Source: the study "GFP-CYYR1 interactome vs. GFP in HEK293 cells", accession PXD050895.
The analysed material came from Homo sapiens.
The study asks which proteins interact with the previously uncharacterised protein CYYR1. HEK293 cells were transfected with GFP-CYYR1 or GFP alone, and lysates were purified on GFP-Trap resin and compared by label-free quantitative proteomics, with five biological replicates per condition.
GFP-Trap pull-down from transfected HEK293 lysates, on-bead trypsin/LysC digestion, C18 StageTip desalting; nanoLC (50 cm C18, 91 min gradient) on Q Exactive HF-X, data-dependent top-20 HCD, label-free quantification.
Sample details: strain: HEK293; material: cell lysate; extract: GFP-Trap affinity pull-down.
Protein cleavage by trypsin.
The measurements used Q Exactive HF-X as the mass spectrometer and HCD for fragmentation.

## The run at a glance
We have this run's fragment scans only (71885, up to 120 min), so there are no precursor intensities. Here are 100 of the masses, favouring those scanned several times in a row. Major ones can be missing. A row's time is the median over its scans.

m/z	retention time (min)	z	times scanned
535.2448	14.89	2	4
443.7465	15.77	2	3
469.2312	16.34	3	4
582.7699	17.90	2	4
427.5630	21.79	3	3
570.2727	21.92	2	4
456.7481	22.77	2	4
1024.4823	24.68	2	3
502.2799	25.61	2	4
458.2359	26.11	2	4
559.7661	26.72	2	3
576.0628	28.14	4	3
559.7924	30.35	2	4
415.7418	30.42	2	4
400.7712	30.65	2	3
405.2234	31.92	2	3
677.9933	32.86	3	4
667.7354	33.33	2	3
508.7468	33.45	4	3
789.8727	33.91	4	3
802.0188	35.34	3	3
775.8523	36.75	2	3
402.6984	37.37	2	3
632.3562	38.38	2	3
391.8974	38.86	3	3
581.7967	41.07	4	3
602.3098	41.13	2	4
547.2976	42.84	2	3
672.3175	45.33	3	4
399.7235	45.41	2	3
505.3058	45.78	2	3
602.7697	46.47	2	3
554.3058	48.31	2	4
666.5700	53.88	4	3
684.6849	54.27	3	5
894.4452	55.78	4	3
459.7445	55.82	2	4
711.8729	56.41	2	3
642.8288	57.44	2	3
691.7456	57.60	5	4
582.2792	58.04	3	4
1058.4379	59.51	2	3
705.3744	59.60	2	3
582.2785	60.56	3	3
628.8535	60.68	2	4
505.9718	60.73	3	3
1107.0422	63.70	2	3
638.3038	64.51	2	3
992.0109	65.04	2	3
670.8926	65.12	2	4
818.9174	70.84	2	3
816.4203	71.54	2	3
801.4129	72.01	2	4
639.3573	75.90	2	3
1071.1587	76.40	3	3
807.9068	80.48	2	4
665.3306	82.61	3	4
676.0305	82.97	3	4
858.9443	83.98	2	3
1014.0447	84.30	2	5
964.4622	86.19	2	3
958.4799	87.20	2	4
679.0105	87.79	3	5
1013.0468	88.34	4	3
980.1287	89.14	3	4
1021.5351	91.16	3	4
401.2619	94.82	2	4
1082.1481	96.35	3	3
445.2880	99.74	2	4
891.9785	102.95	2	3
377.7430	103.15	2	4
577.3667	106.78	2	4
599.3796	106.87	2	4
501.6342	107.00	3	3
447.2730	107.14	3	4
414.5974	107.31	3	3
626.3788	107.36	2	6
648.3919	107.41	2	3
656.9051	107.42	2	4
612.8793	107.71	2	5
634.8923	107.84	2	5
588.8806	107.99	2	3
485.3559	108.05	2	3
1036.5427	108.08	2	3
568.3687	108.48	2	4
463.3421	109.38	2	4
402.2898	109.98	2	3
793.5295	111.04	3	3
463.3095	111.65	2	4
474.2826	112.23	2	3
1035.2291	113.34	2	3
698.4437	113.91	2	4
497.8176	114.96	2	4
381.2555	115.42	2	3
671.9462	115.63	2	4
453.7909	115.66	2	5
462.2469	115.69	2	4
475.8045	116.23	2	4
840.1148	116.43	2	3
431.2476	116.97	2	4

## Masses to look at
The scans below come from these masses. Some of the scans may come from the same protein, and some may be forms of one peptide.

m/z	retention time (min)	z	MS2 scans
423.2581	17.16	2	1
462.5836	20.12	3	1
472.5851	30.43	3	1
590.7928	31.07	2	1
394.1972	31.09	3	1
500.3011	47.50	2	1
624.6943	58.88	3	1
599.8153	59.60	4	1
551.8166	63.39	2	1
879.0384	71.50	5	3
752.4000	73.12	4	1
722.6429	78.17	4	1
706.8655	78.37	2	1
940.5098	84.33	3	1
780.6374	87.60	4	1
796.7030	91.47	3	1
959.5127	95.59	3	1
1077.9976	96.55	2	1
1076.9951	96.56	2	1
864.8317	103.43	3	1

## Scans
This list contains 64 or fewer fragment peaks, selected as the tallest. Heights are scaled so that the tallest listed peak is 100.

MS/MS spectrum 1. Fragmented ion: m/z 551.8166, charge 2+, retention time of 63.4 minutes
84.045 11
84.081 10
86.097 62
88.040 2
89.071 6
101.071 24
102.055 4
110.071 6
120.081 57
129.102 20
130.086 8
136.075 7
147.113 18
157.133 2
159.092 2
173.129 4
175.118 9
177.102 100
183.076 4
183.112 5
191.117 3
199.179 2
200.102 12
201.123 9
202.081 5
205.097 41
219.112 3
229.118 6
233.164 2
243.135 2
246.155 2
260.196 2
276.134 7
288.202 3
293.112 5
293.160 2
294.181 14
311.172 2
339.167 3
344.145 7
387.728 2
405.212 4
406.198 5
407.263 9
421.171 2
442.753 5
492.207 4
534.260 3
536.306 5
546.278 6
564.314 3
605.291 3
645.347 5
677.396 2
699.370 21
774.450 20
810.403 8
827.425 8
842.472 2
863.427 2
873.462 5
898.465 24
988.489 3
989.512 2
Fragment assignments:
84.045	imm(E-H2O)
86.097	imm(L/I)
101.071	imm(Q)
102.055	imm(E)
120.081	imm(F)
173.129	a2
175.118	y1
183.112	b2-H2O
201.123	b2
288.202	y2
311.172	b3-H2O
387.728	y6^2+
442.753	y7-H2O^2+
564.314	y4
677.396	y5
774.450	y6
Interpretation: LSQPLFELR
Confidence in the match: confident
Source protein: Autophagy-related protein 2 homolog A (ATG2A, Q2TAZ0)
Probable co-eluting peptide: LDDLVNWAR/2 at m/z 551.29, with b2 229.118, y2 246.155, b3 344.145, y4 546.278, y5 645.347, y8 988.489

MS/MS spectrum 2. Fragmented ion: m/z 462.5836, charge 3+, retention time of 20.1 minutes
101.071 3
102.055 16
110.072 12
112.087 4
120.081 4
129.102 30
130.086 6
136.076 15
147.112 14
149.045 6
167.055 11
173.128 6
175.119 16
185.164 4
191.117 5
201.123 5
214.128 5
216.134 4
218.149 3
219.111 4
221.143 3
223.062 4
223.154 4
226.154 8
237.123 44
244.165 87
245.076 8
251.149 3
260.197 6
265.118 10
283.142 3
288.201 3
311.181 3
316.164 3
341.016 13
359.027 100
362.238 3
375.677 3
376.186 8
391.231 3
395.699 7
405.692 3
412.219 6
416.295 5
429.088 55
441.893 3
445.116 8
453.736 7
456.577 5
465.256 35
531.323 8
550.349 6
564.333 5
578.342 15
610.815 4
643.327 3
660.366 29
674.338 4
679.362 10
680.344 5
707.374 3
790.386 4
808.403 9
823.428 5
Fragment assignments:
102.055	imm(E)
112.087	imm(R-NH3)
129.102	y1-H2O
130.086	y1-NH3
147.112	y1
214.128	b2
311.181	b3
362.238	y3
395.699	y7-H2O^2+
456.577	parent-H2O^3+
465.256	b5
550.349	a6
564.333	y5
578.342	b6
679.362	y6
707.374	b7
790.386	y7-H2O
808.403	y7
Interpretation: RGPPGLEDTTSKK
Confidence in the match: confident
Source protein: Ubiquitin carboxyl-terminal hydrolase 19 (USP19, O94966)

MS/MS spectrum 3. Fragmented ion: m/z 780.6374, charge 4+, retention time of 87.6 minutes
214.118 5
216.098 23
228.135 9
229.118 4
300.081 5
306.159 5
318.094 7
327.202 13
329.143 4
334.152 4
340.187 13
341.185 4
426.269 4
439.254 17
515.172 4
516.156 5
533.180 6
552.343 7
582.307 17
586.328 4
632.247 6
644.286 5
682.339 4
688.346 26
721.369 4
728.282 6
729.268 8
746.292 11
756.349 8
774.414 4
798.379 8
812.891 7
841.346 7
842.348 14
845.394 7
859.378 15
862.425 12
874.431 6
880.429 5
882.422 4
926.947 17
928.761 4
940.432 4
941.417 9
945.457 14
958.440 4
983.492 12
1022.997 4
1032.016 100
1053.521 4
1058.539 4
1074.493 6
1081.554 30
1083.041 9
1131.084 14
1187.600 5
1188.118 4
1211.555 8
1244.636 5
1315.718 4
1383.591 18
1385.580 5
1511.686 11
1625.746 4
Fragment assignments:
214.118	internal VN
216.098	b2
228.135	internal NL
229.118	internal EV
300.081	internal DSD-H2O
318.094	internal DSD
327.202	internal VNL
329.143	internal DVN
340.187	internal PLE
426.269	internal VNLV
439.254	internal VPLE
515.172	b5-H2O
516.156	b5-NH3
533.180	b5
582.307	y4
632.247	b6
688.346	y17^3+
721.369	y18^3+
728.282	b7-H2O
729.268	b7-NH3
746.292	b7
756.349	y12^2+
798.379	y6
812.891	y13^2+
842.348	b8-NH3
859.378	b8
862.425	y14^2+
926.947	y15^2+
940.432	b9-H2O
941.417	b9-NH3
945.457	y7
958.440	b9
983.492	y16^2+
1032.016	y17^2+
1074.493	y8
1081.554	y18^2+
1131.084	y19^2+
1211.555	y9
1244.636	y21^2+
1383.591	y11
1511.686	y12
Interpretation: NTDSDVNLVVPLEVIKGDHEFTDYMIR
Confidence in the match: confident
Source protein: Cap-specific mRNA (nucleoside-2'-O-)-methyltransferase 1 (CMTR1, Q8N1G2)

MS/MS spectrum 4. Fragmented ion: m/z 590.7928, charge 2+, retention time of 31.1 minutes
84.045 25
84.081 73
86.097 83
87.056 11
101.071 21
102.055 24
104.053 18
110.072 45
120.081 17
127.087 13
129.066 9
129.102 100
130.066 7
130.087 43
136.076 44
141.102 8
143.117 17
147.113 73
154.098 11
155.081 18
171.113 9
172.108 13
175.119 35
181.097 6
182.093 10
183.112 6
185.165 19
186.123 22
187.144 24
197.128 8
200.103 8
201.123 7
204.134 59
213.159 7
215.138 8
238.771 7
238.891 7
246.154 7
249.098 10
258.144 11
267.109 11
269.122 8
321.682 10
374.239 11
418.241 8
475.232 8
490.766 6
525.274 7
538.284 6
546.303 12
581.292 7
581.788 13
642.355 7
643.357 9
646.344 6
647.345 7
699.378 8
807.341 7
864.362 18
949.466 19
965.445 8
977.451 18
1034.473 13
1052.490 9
Fragment assignments:
84.045	imm(E-H2O)
84.081	imm(K-NH3)
86.097	imm(L/I)
102.055	imm(E)
104.053	imm(M)
120.081	imm(F)
129.102	y1-H2O
130.087	y1-NH3
147.113	y1
186.123	y2-H2O
204.134	y2
374.239	y4
525.274	y10^2+
581.788	parent-H2O^2+
807.341	b7
864.362	b8
977.451	b9
1034.473	b10
Interpretation: MGFREGEGLGK
Confidence in the match: confident
Source protein: Cap-specific mRNA (nucleoside-2'-O-)-methyltransferase 1 (CMTR1, Q8N1G2)

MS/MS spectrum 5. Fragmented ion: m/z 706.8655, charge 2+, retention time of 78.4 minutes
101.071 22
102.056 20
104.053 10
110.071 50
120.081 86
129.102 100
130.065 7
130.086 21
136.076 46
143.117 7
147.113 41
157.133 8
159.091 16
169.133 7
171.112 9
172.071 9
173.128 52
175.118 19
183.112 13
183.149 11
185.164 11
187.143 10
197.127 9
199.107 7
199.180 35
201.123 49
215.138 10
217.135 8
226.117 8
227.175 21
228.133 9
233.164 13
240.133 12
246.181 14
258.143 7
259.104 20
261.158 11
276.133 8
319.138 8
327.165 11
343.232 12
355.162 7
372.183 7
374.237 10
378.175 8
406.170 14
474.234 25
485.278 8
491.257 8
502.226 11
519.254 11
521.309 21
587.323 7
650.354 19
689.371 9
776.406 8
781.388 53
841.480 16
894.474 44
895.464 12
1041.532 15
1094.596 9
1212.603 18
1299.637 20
Fragment assignments:
101.071	imm(Q)
102.056	imm(E)
104.053	imm(M)
120.081	imm(F)
129.102	y1-H2O
130.086	y1-NH3
147.113	y1
172.071	internal GN
173.128	a2
183.112	b2-H2O
201.123	b2
228.133	internal QV
233.164	internal FL-CO
240.133	b3-H2O
246.181	y2
258.143	b3
259.104	internal SGN
261.158	internal FL
276.133	internal FQ
319.138	internal GNF
355.162	b4-NH3
372.183	b4
374.237	y3
406.170	internal SGNF
491.257	a5
502.226	b5-NH3
519.254	b5
521.309	y4
650.354	y5
781.388	y6
894.474	y7
1041.532	y8
1212.603	y10
1299.637	y11
Interpretation: ISGNFLMEFQVK
Confidence in the match: confident
Source protein: Poly(A) RNA polymerase, mitochondrial (MTPAP, Q9NVV4)

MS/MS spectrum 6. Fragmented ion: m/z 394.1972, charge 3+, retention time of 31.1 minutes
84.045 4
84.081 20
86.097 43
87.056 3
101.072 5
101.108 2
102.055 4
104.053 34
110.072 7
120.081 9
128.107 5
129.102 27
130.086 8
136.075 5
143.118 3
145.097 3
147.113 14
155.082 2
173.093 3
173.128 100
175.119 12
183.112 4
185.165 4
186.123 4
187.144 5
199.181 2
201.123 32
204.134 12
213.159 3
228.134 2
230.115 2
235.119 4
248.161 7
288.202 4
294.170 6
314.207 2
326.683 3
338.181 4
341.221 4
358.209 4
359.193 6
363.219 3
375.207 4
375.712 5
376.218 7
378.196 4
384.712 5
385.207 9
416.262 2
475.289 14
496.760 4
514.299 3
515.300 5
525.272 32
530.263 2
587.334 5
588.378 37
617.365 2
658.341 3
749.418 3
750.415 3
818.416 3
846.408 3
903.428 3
Same neutral mass as scan 4, at another charge and at about the same time. Recurring here: that scan's y1, y2 and y10^2+.
Fragment assignments:
84.045	imm(E-H2O)
84.081	imm(K-NH3)
86.097	imm(L/I)
101.108	imm(K)
102.055	imm(E)
104.053	imm(M)
120.081	imm(F)
129.102	y1-H2O
130.086	y1-NH3
147.113	y1
186.123	y2-H2O
204.134	y2
228.134	internal GLG
496.760	y9^2+
525.272	y10^2+
Interpretation: MGFREGEGLGK
Confidence in the match: probable
Source protein: Cap-specific mRNA (nucleoside-2'-O-)-methyltransferase 1 (CMTR1, Q8N1G2)

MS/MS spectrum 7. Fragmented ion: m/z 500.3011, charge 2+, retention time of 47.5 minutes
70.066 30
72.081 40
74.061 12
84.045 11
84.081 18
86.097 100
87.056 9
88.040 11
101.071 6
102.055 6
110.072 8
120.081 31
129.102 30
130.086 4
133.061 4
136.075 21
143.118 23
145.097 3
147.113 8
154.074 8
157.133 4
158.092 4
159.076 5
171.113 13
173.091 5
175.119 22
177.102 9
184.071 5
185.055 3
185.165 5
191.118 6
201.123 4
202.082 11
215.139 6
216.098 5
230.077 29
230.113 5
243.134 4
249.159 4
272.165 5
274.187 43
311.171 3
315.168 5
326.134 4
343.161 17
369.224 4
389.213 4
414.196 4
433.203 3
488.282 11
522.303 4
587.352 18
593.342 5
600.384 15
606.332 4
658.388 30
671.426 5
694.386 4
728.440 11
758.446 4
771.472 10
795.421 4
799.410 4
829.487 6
Fragment assignments:
72.081	imm(V)
74.061	imm(T)
86.097	imm(L/I)
143.118	a2
158.092	y1-NH3
171.113	b2
175.119	y1
230.113	internal TGA
311.171	b4-H2O
600.384	y6
671.426	y7
694.386	b9-H2O
728.440	y8
829.487	y9
Interpretation: GLTGAVGGVIR
Confidence in the match: confident
Source protein: Autophagy-related protein 2 homolog A (ATG2A, Q2TAZ0)
Probable co-eluting peptide: NDLAVVDVR/2 at m/z 500.78, with b2 230.077, y2 274.187, b3 343.161, y3 389.213, b4 414.196, y4 488.282, y5 587.352, y6 658.388, y7 771.472

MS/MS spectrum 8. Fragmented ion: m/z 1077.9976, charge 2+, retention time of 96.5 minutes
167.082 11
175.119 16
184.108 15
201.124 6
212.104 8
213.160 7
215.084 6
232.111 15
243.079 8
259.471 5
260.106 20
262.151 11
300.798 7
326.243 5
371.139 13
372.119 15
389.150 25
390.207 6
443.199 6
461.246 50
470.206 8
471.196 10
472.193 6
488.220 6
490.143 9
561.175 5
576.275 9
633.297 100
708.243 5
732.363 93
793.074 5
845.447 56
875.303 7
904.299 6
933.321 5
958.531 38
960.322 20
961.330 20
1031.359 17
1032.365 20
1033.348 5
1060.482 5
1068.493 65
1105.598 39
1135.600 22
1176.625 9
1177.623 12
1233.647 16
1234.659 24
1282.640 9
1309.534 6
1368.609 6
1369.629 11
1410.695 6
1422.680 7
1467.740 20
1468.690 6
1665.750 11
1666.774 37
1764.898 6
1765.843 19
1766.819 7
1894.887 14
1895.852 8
Fragment assignments:
175.119	y1
213.160	internal IV
232.111	a2
243.079	b2-NH3
260.106	b2
262.151	y2
326.243	internal LIV
371.139	b3-H2O
372.119	b3-NH3
389.150	b3
390.207	y3
461.246	y4
470.206	b4-H2O
471.196	b4-NH3
488.220	b4
576.275	y5
633.297	y6
732.363	y7
845.447	y8
958.531	y9
1105.598	y10
1176.625	y11
1177.623	y11 13C
1233.647	y12
1234.659	y12 13C
Interpretation: QMEVCEVCGAFLIVGDAQSR
Confidence in the match: confident
Source protein: Luc7-like protein 3 (LUC7L3, O95232)

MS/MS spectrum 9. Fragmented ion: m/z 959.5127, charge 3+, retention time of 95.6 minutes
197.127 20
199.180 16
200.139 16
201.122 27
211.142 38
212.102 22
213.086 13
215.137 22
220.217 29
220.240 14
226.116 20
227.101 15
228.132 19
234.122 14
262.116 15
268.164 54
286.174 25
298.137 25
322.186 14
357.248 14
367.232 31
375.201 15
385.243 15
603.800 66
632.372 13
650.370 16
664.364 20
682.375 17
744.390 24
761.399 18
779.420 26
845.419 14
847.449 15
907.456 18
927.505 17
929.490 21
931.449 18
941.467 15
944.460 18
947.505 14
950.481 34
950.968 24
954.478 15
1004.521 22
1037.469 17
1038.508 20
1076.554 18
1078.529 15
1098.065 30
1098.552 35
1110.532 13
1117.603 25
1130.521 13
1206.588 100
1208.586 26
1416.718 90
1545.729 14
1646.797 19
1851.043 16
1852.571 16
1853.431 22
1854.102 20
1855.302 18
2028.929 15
Fragment assignments:
197.127	internal VP
201.122	internal TV
211.142	internal PL
215.137	internal LT
226.116	internal PAG
227.101	internal EP
268.164	b3-H2O
286.174	b3
298.137	internal PAE
322.186	y2
357.248	a4
367.232	b4-H2O
385.243	b4
603.800	y10^2+
650.370	y5
664.364	b7-H2O
682.375	b7
761.399	y6-NH3
779.420	b8
907.456	y7
929.490	b10-H2O
947.505	b10
1004.521	b11
1038.508	y8
1098.065	y20^2+
1117.603	b12
1206.588	y10
1416.718	y12
1646.797	y14
Interpretation: LATVPAEPPAGLLTEPLPAMEQQTVFR
Confidence in the match: confident
Source protein: Autophagy-related protein 2 homolog A (ATG2A, Q2TAZ0)

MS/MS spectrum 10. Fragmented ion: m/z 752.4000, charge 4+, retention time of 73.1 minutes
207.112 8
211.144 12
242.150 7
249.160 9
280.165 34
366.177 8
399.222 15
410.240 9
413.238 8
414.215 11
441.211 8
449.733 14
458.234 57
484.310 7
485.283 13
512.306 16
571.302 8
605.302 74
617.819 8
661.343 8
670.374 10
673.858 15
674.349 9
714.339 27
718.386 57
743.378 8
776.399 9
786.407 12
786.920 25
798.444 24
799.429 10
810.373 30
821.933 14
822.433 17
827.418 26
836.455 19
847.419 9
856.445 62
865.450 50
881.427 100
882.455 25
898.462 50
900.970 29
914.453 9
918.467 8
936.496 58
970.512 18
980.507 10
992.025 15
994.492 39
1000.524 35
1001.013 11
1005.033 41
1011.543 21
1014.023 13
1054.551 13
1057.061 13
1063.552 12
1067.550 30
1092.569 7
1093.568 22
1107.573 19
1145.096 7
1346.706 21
Fragment assignments:
211.144	internal LP
410.240	internal LAQP
441.211	y4-NH3
458.234	y4
605.302	y5
670.374	b6
673.858	b13^2+
674.349	y12-NH3^2+
718.386	y6
786.407	b15^2+
798.444	b7
821.933	b16^2+
822.433	y15-NH3^2+
856.445	b17-H2O^2+
865.450	b17^2+
970.512	b19^2+
980.507	y8
1005.033	b20-H2O^2+
1014.023	b20^2+
1054.551	b21-H2O^2+
1063.552	b21^2+
1067.550	y9
1145.096	b22^2+
1346.706	b13
Interpretation: SLRELAQPSGGHLPQASPISVYLFPGER
Confidence in the match: probable
Source protein: Autophagy-related protein 2 homolog A (ATG2A, Q2TAZ0)

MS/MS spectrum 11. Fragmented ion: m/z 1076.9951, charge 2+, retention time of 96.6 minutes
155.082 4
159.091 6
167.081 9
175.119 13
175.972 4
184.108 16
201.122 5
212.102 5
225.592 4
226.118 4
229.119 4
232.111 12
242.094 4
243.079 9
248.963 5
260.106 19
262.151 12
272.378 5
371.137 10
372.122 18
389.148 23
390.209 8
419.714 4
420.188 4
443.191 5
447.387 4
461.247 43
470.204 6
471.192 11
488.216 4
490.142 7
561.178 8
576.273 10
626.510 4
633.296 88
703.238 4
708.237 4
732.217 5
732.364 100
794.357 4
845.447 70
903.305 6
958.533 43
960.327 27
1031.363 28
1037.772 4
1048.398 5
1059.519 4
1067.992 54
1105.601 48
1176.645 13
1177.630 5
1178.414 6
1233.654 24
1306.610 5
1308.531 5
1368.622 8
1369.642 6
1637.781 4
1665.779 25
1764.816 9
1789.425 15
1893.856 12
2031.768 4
Fragment assignments:
175.119	y1
201.122	internal EV-CO
212.102	b2-CH4SO
229.119	internal EV
260.106	internal VCG
262.151	y2
371.137	internal E[Dehydrated]VCG
390.209	y3
461.247	y4
576.273	y5
633.296	y6
732.364	y7
845.447	y8
903.305	b8-NH3
958.533	y9
960.327	b9-NH3
1031.363	b10-NH3
1048.398	b10
1067.992	parent-H2O^2+
1105.601	y10
1176.645	y11
1233.654	y12
1308.531	b12
Interpretation: QM[Oxidation]EVCE[Dehydrated]VCGAFLIVGDAQSR
Confidence in the match: possible
Alternatives: QM[Oxidation]E[Dehydrated]VCEVCGAFLIVGDAQSR [unlikely]
The doubt is over which residue is modified.
Source protein: Luc7-like protein 3 (LUC7L3, O95232)

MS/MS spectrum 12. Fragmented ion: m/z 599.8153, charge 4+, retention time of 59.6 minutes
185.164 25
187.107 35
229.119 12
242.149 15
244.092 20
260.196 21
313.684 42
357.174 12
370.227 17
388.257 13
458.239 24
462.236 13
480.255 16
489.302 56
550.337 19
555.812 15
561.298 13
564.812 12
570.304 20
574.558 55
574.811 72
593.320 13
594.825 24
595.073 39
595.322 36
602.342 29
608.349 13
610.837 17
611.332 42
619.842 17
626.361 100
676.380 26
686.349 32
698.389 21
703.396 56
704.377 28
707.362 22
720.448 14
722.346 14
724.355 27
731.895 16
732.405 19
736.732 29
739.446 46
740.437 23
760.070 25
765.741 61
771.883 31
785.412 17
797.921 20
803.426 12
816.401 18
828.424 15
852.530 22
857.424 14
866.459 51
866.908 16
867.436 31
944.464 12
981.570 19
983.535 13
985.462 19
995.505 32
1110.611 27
Fragment assignments:
550.337	y4
720.448	y6
724.355	b12^2+
866.908	b15^2+
Interpretation: LSYTGRDDRHFVPMGLYIVR isolated at M+1
Confidence in the match: unlikely
Source protein: Cap-specific mRNA (nucleoside-2'-O-)-methyltransferase 1 (CMTR1, Q8N1G2), if the peptide is right

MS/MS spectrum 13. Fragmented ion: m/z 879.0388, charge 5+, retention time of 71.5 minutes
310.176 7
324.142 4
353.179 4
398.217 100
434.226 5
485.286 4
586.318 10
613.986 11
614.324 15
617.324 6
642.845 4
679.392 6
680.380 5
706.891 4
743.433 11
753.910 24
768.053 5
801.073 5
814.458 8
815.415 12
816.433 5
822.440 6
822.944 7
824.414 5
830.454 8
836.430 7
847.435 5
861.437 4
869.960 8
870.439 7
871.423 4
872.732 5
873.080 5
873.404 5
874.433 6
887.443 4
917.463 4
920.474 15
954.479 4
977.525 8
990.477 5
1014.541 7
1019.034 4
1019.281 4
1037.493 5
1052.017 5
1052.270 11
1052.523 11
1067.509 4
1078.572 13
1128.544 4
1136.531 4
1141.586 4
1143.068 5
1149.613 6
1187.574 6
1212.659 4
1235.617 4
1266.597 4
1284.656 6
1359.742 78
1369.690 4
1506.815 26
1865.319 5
Fragment assignments: no assignments
Interpretation: not identified
Seems to contain ions of: IHFPLATYAPVISAEK/2 at m/z 878.98, with b3 398.217, y4 434.226, b6 679.392, y7 743.433, y9 977.525, b9 1014.541, y10 1078.572, y11 1149.613, y14 1506.815

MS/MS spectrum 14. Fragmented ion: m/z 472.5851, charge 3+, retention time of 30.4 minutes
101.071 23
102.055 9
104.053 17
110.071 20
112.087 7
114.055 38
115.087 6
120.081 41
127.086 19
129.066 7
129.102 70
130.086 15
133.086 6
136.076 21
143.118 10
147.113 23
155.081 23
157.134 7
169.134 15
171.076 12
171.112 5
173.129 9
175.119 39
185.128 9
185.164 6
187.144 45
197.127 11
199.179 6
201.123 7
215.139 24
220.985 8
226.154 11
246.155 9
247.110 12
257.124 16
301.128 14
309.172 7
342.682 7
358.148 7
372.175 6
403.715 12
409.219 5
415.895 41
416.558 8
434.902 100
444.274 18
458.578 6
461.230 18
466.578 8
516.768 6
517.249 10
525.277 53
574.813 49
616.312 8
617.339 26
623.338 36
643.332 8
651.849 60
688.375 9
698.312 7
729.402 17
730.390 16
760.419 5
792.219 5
Fragment assignments:
101.071	imm(Q)
102.055	imm(E)
112.087	imm(R-NH3)
114.055	b1
120.081	imm(F)
171.076	b2
175.119	y1
403.715	y6^2+
415.895	y10^3+
434.902	y11^3+
461.230	y7^2+
466.578	parent-H2O^3+
516.768	y8-NH3^2+
525.277	y8^2+
574.813	y9^2+
623.338	y10^2+
643.332	y11-NH3^2+
651.849	y11^2+
Interpretation: [Acetyl]-AGPVKDREAFQR
Confidence in the match: confident
Source protein: Ribonuclease P protein subunit p21 (RPP21, Q9H633)

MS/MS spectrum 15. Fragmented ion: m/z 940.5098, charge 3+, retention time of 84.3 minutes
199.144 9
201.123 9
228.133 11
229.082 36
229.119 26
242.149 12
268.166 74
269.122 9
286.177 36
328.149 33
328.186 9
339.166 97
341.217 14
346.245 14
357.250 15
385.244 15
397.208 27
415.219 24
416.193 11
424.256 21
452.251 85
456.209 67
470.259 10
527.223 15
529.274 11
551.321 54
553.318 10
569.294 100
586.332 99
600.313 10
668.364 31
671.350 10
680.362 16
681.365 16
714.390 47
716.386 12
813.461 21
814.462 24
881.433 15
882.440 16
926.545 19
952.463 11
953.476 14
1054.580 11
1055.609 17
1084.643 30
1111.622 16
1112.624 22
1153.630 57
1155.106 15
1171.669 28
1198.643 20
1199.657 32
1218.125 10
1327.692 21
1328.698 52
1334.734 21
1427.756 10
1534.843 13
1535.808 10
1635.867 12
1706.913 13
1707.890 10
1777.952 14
Fragment assignments:
268.166	b3-H2O
269.122	internal PGN
286.177	b3
328.186	internal VVE
346.245	y3
357.250	a4
385.244	b4
415.219	internal SVVE
416.193	internal PGNF
529.274	internal PGNFI
586.332	y11^2+
600.313	internal PGNFIA
668.364	b7
1084.643	y10
1153.630	y22^2+
1171.669	y11
1218.125	y23^2+
1328.698	b26-NH3^2+
1334.734	y12
1534.843	y14
1635.867	y15
1706.913	y16
1777.952	y17
Interpretation: VSVVEPGNFIAATSLYSPESIQAIAKK
Confidence in the match: probable
Source protein: D-beta-hydroxybutyrate dehydrogenase, mitochondrial (BDH1, Q02338)

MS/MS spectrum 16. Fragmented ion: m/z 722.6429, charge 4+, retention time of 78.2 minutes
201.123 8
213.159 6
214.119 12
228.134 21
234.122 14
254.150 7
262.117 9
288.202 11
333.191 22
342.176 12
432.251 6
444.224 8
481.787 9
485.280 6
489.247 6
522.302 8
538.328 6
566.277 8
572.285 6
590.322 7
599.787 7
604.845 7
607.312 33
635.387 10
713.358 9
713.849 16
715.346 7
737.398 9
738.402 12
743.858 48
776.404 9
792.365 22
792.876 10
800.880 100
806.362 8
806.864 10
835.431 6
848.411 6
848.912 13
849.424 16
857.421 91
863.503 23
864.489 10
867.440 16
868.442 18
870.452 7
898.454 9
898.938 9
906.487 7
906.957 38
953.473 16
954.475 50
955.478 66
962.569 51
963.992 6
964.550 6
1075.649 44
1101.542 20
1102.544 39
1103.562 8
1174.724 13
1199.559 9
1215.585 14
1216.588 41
Fragment assignments:
201.123	b2
213.159	internal VL
228.134	internal LN
234.122	internal FN-CO
254.150	b3-H2O
262.117	internal FN
432.251	b8^2+
481.787	b9^2+
522.302	b5
538.328	b10^2+
607.312	y9^2+
635.387	b6
715.346	y11^2+
743.858	y12^2+
792.365	y13-NH3^2+
800.880	y13^2+
848.411	y14-H2O^2+
848.912	y14-NH3^2+
857.421	y14^2+
863.503	b8
906.957	y15^2+
962.569	b9
1075.649	b10
1174.724	b11
Interpretation: ISAIHILDVLVLNGTDVREQHFNQR
Confidence in the match: probable
Source protein: Cap-specific mRNA (nucleoside-2'-O-)-methyltransferase 1 (CMTR1, Q8N1G2)

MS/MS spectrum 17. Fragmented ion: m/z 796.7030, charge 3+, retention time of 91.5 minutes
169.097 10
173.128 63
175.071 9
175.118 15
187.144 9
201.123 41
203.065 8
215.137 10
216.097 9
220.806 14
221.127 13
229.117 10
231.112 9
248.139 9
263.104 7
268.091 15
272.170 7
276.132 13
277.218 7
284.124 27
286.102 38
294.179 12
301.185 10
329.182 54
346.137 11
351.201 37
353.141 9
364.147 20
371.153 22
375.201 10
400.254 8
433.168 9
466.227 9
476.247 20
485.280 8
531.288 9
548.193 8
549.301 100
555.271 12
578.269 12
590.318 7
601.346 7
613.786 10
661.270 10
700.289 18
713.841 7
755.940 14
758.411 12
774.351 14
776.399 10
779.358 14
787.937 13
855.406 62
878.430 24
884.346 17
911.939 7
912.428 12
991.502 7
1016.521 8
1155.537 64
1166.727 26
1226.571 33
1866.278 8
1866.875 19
Fragment assignments:
175.071	a2
175.118	y1
203.065	b2
284.124	internal PAD
286.102	b3-H2O
346.137	internal TFD-H2O
364.147	internal TFD
371.153	internal PADS
433.168	b4-H2O
548.193	b5-H2O
555.271	internal PADSIA
578.269	y9^2+
613.786	y10^2+
661.270	y5
713.841	y12^2+
774.351	y6
855.406	y15^2+
911.939	y16^2+
1155.537	y9
1226.571	y10
Interpretation: DSTFDLPADSIAPFHICYYGR
Confidence in the match: probable
Source protein: Cap-specific mRNA (nucleoside-2'-O-)-methyltransferase 1 (CMTR1, Q8N1G2)

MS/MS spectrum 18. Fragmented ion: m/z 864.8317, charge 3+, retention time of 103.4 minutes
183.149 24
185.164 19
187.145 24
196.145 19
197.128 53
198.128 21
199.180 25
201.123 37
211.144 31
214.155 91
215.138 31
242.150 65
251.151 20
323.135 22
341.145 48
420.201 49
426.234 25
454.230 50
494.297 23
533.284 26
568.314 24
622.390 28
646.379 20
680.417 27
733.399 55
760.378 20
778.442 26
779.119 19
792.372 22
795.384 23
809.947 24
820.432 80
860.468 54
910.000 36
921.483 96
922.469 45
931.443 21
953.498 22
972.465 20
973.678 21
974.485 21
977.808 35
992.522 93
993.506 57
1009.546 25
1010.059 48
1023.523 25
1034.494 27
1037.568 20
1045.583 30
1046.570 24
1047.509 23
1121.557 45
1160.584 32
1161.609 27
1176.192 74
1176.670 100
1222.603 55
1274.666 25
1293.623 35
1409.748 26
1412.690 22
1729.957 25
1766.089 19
Fragment assignments:
214.155	a2
242.150	b2
420.201	y4
494.297	internal PPTVV
533.284	y5
622.390	internal PPTVVK
646.379	y6
733.399	y7
820.432	y8
921.483	y9
992.522	y10
1121.557	y11
1176.192	y23^2+
1222.603	y12
1293.623	y13
1729.957	y17
Interpretation: QLPPTVVKPLILATEATSSLLGGMR
Confidence in the match: confident
Source protein: Autophagy-related protein 2 homolog A (ATG2A, Q2TAZ0)

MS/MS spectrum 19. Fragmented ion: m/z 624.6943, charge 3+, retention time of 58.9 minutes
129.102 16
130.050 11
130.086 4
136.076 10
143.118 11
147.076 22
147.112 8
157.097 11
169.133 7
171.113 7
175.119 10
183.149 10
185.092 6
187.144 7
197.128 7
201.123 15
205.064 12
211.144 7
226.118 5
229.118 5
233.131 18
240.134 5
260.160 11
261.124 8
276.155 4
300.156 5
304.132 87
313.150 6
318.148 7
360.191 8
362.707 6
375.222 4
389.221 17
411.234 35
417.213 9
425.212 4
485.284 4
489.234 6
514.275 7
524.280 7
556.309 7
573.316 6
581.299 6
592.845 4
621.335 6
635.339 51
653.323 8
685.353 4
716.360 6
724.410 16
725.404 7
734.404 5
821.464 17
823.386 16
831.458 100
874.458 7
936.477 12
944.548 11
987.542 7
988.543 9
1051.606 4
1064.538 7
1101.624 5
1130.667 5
Fragment assignments:
143.118	a2
171.113	b2
175.119	y1
300.156	b3
362.707	y6^2+
411.234	y7^2+
514.275	y4
724.410	y6
821.464	y7
1051.606	b10
1130.667	y10
Interpretation: GLEINSKPVLPPINPQR
Confidence in the match: probable
Source protein: Suppressor of fused homolog (SUFU, Q9UMX1)
Probable co-eluting peptide: SPQLSDFGLER/2 at m/z 624.82, with b2 185.092, b3 313.150, y5 621.335, y8 936.477, y9 1064.538

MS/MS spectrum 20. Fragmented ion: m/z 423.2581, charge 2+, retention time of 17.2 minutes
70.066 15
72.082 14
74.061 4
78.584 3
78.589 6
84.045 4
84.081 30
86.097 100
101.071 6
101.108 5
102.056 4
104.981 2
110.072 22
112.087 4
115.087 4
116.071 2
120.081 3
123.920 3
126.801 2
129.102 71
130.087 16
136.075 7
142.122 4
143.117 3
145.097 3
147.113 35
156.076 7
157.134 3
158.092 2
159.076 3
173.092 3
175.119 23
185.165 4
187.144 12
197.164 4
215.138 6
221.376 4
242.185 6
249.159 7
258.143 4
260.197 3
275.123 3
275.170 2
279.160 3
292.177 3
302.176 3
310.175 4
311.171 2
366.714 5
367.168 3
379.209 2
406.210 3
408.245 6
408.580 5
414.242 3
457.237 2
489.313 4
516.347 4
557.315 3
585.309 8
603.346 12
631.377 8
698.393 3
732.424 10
Fragment assignments:
74.061	imm(T)
84.045	imm(Q-NH3)
84.081	imm(K-NH3)
86.097	imm(L/I)
101.071	imm(Q)
101.108	imm(K)
129.102	y1-H2O
130.087	y1-NH3
147.113	y1
187.144	a2
215.138	b2
258.143	y2-NH3
275.170	y2
302.176	a3
366.714	y6^2+
516.347	y4
631.377	y5
732.424	y6
Interpretation: ITDLKQK
Confidence in the match: confident
Source protein: General transcription factor II-I (GTF2I, P78347)

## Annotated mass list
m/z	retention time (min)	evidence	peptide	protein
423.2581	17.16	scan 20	ITDLKQK	GTF2I
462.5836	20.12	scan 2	RGPPGLEDTTSKK	USP19
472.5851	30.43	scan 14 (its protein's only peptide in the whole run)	[Acetyl]-AGPVKDREAFQR	RPP21 (rests on one peptide)
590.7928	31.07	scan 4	MGFREGEGLGK	CMTR1
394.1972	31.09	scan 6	MGFREGEGLGK	CMTR1
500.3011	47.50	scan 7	GLTGAVGGVIR	ATG2A
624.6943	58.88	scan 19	GLEINSKPVLPPINPQR	SUFU
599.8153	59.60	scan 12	LSYTGRDDRHFVPMGLYIVR isolated at M+1 (only a guess)	CMTR1, if the peptide is right
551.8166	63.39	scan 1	LSQPLFELR	ATG2A
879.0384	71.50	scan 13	unlabelled	-
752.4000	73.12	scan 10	SLRELAQPSGGHLPQASPISVYLFPGER	ATG2A
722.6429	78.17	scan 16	ISAIHILDVLVLNGTDVREQHFNQR	CMTR1
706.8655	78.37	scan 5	ISGNFLMEFQVK	MTPAP
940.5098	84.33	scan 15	VSVVEPGNFIAATSLYSPESIQAIAKK	BDH1
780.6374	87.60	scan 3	NTDSDVNLVVPLEVIKGDHEFTDYMIR	CMTR1
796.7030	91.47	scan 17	DSTFDLPADSIAPFHICYYGR	CMTR1
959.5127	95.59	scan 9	LATVPAEPPAGLLTEPLPAMEQQTVFR	ATG2A
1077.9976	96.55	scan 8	QMEVCEVCGAFLIVGDAQSR	LUC7L3
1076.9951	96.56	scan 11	QM[Oxidation]EVCE[Dehydrated]VCGAFLIVGDAQSR (site uncertain)	LUC7L3
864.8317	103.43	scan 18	QLPPTVVKPLILATEATSSLLGGMR	ATG2A

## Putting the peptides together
- Scans 1, 7, 9, 10 and 18: 5 peptides of Autophagy-related protein 2 homolog A (ATG2A, Q2TAZ0). These scans cover residues 609-635, 1204-1212, 1293-1320 and 1881-1916 of its 1938 residues.
- Scans 3, 4, 6, 16 and 17: 4 peptides of Cap-specific mRNA (nucleoside-2'-O-)-methyltransferase 1 (CMTR1, Q8N1G2). These scans cover residues 98-108, 472-498, 655-679 and 778-798 of its 835 residues. Scan 12 may belong here too.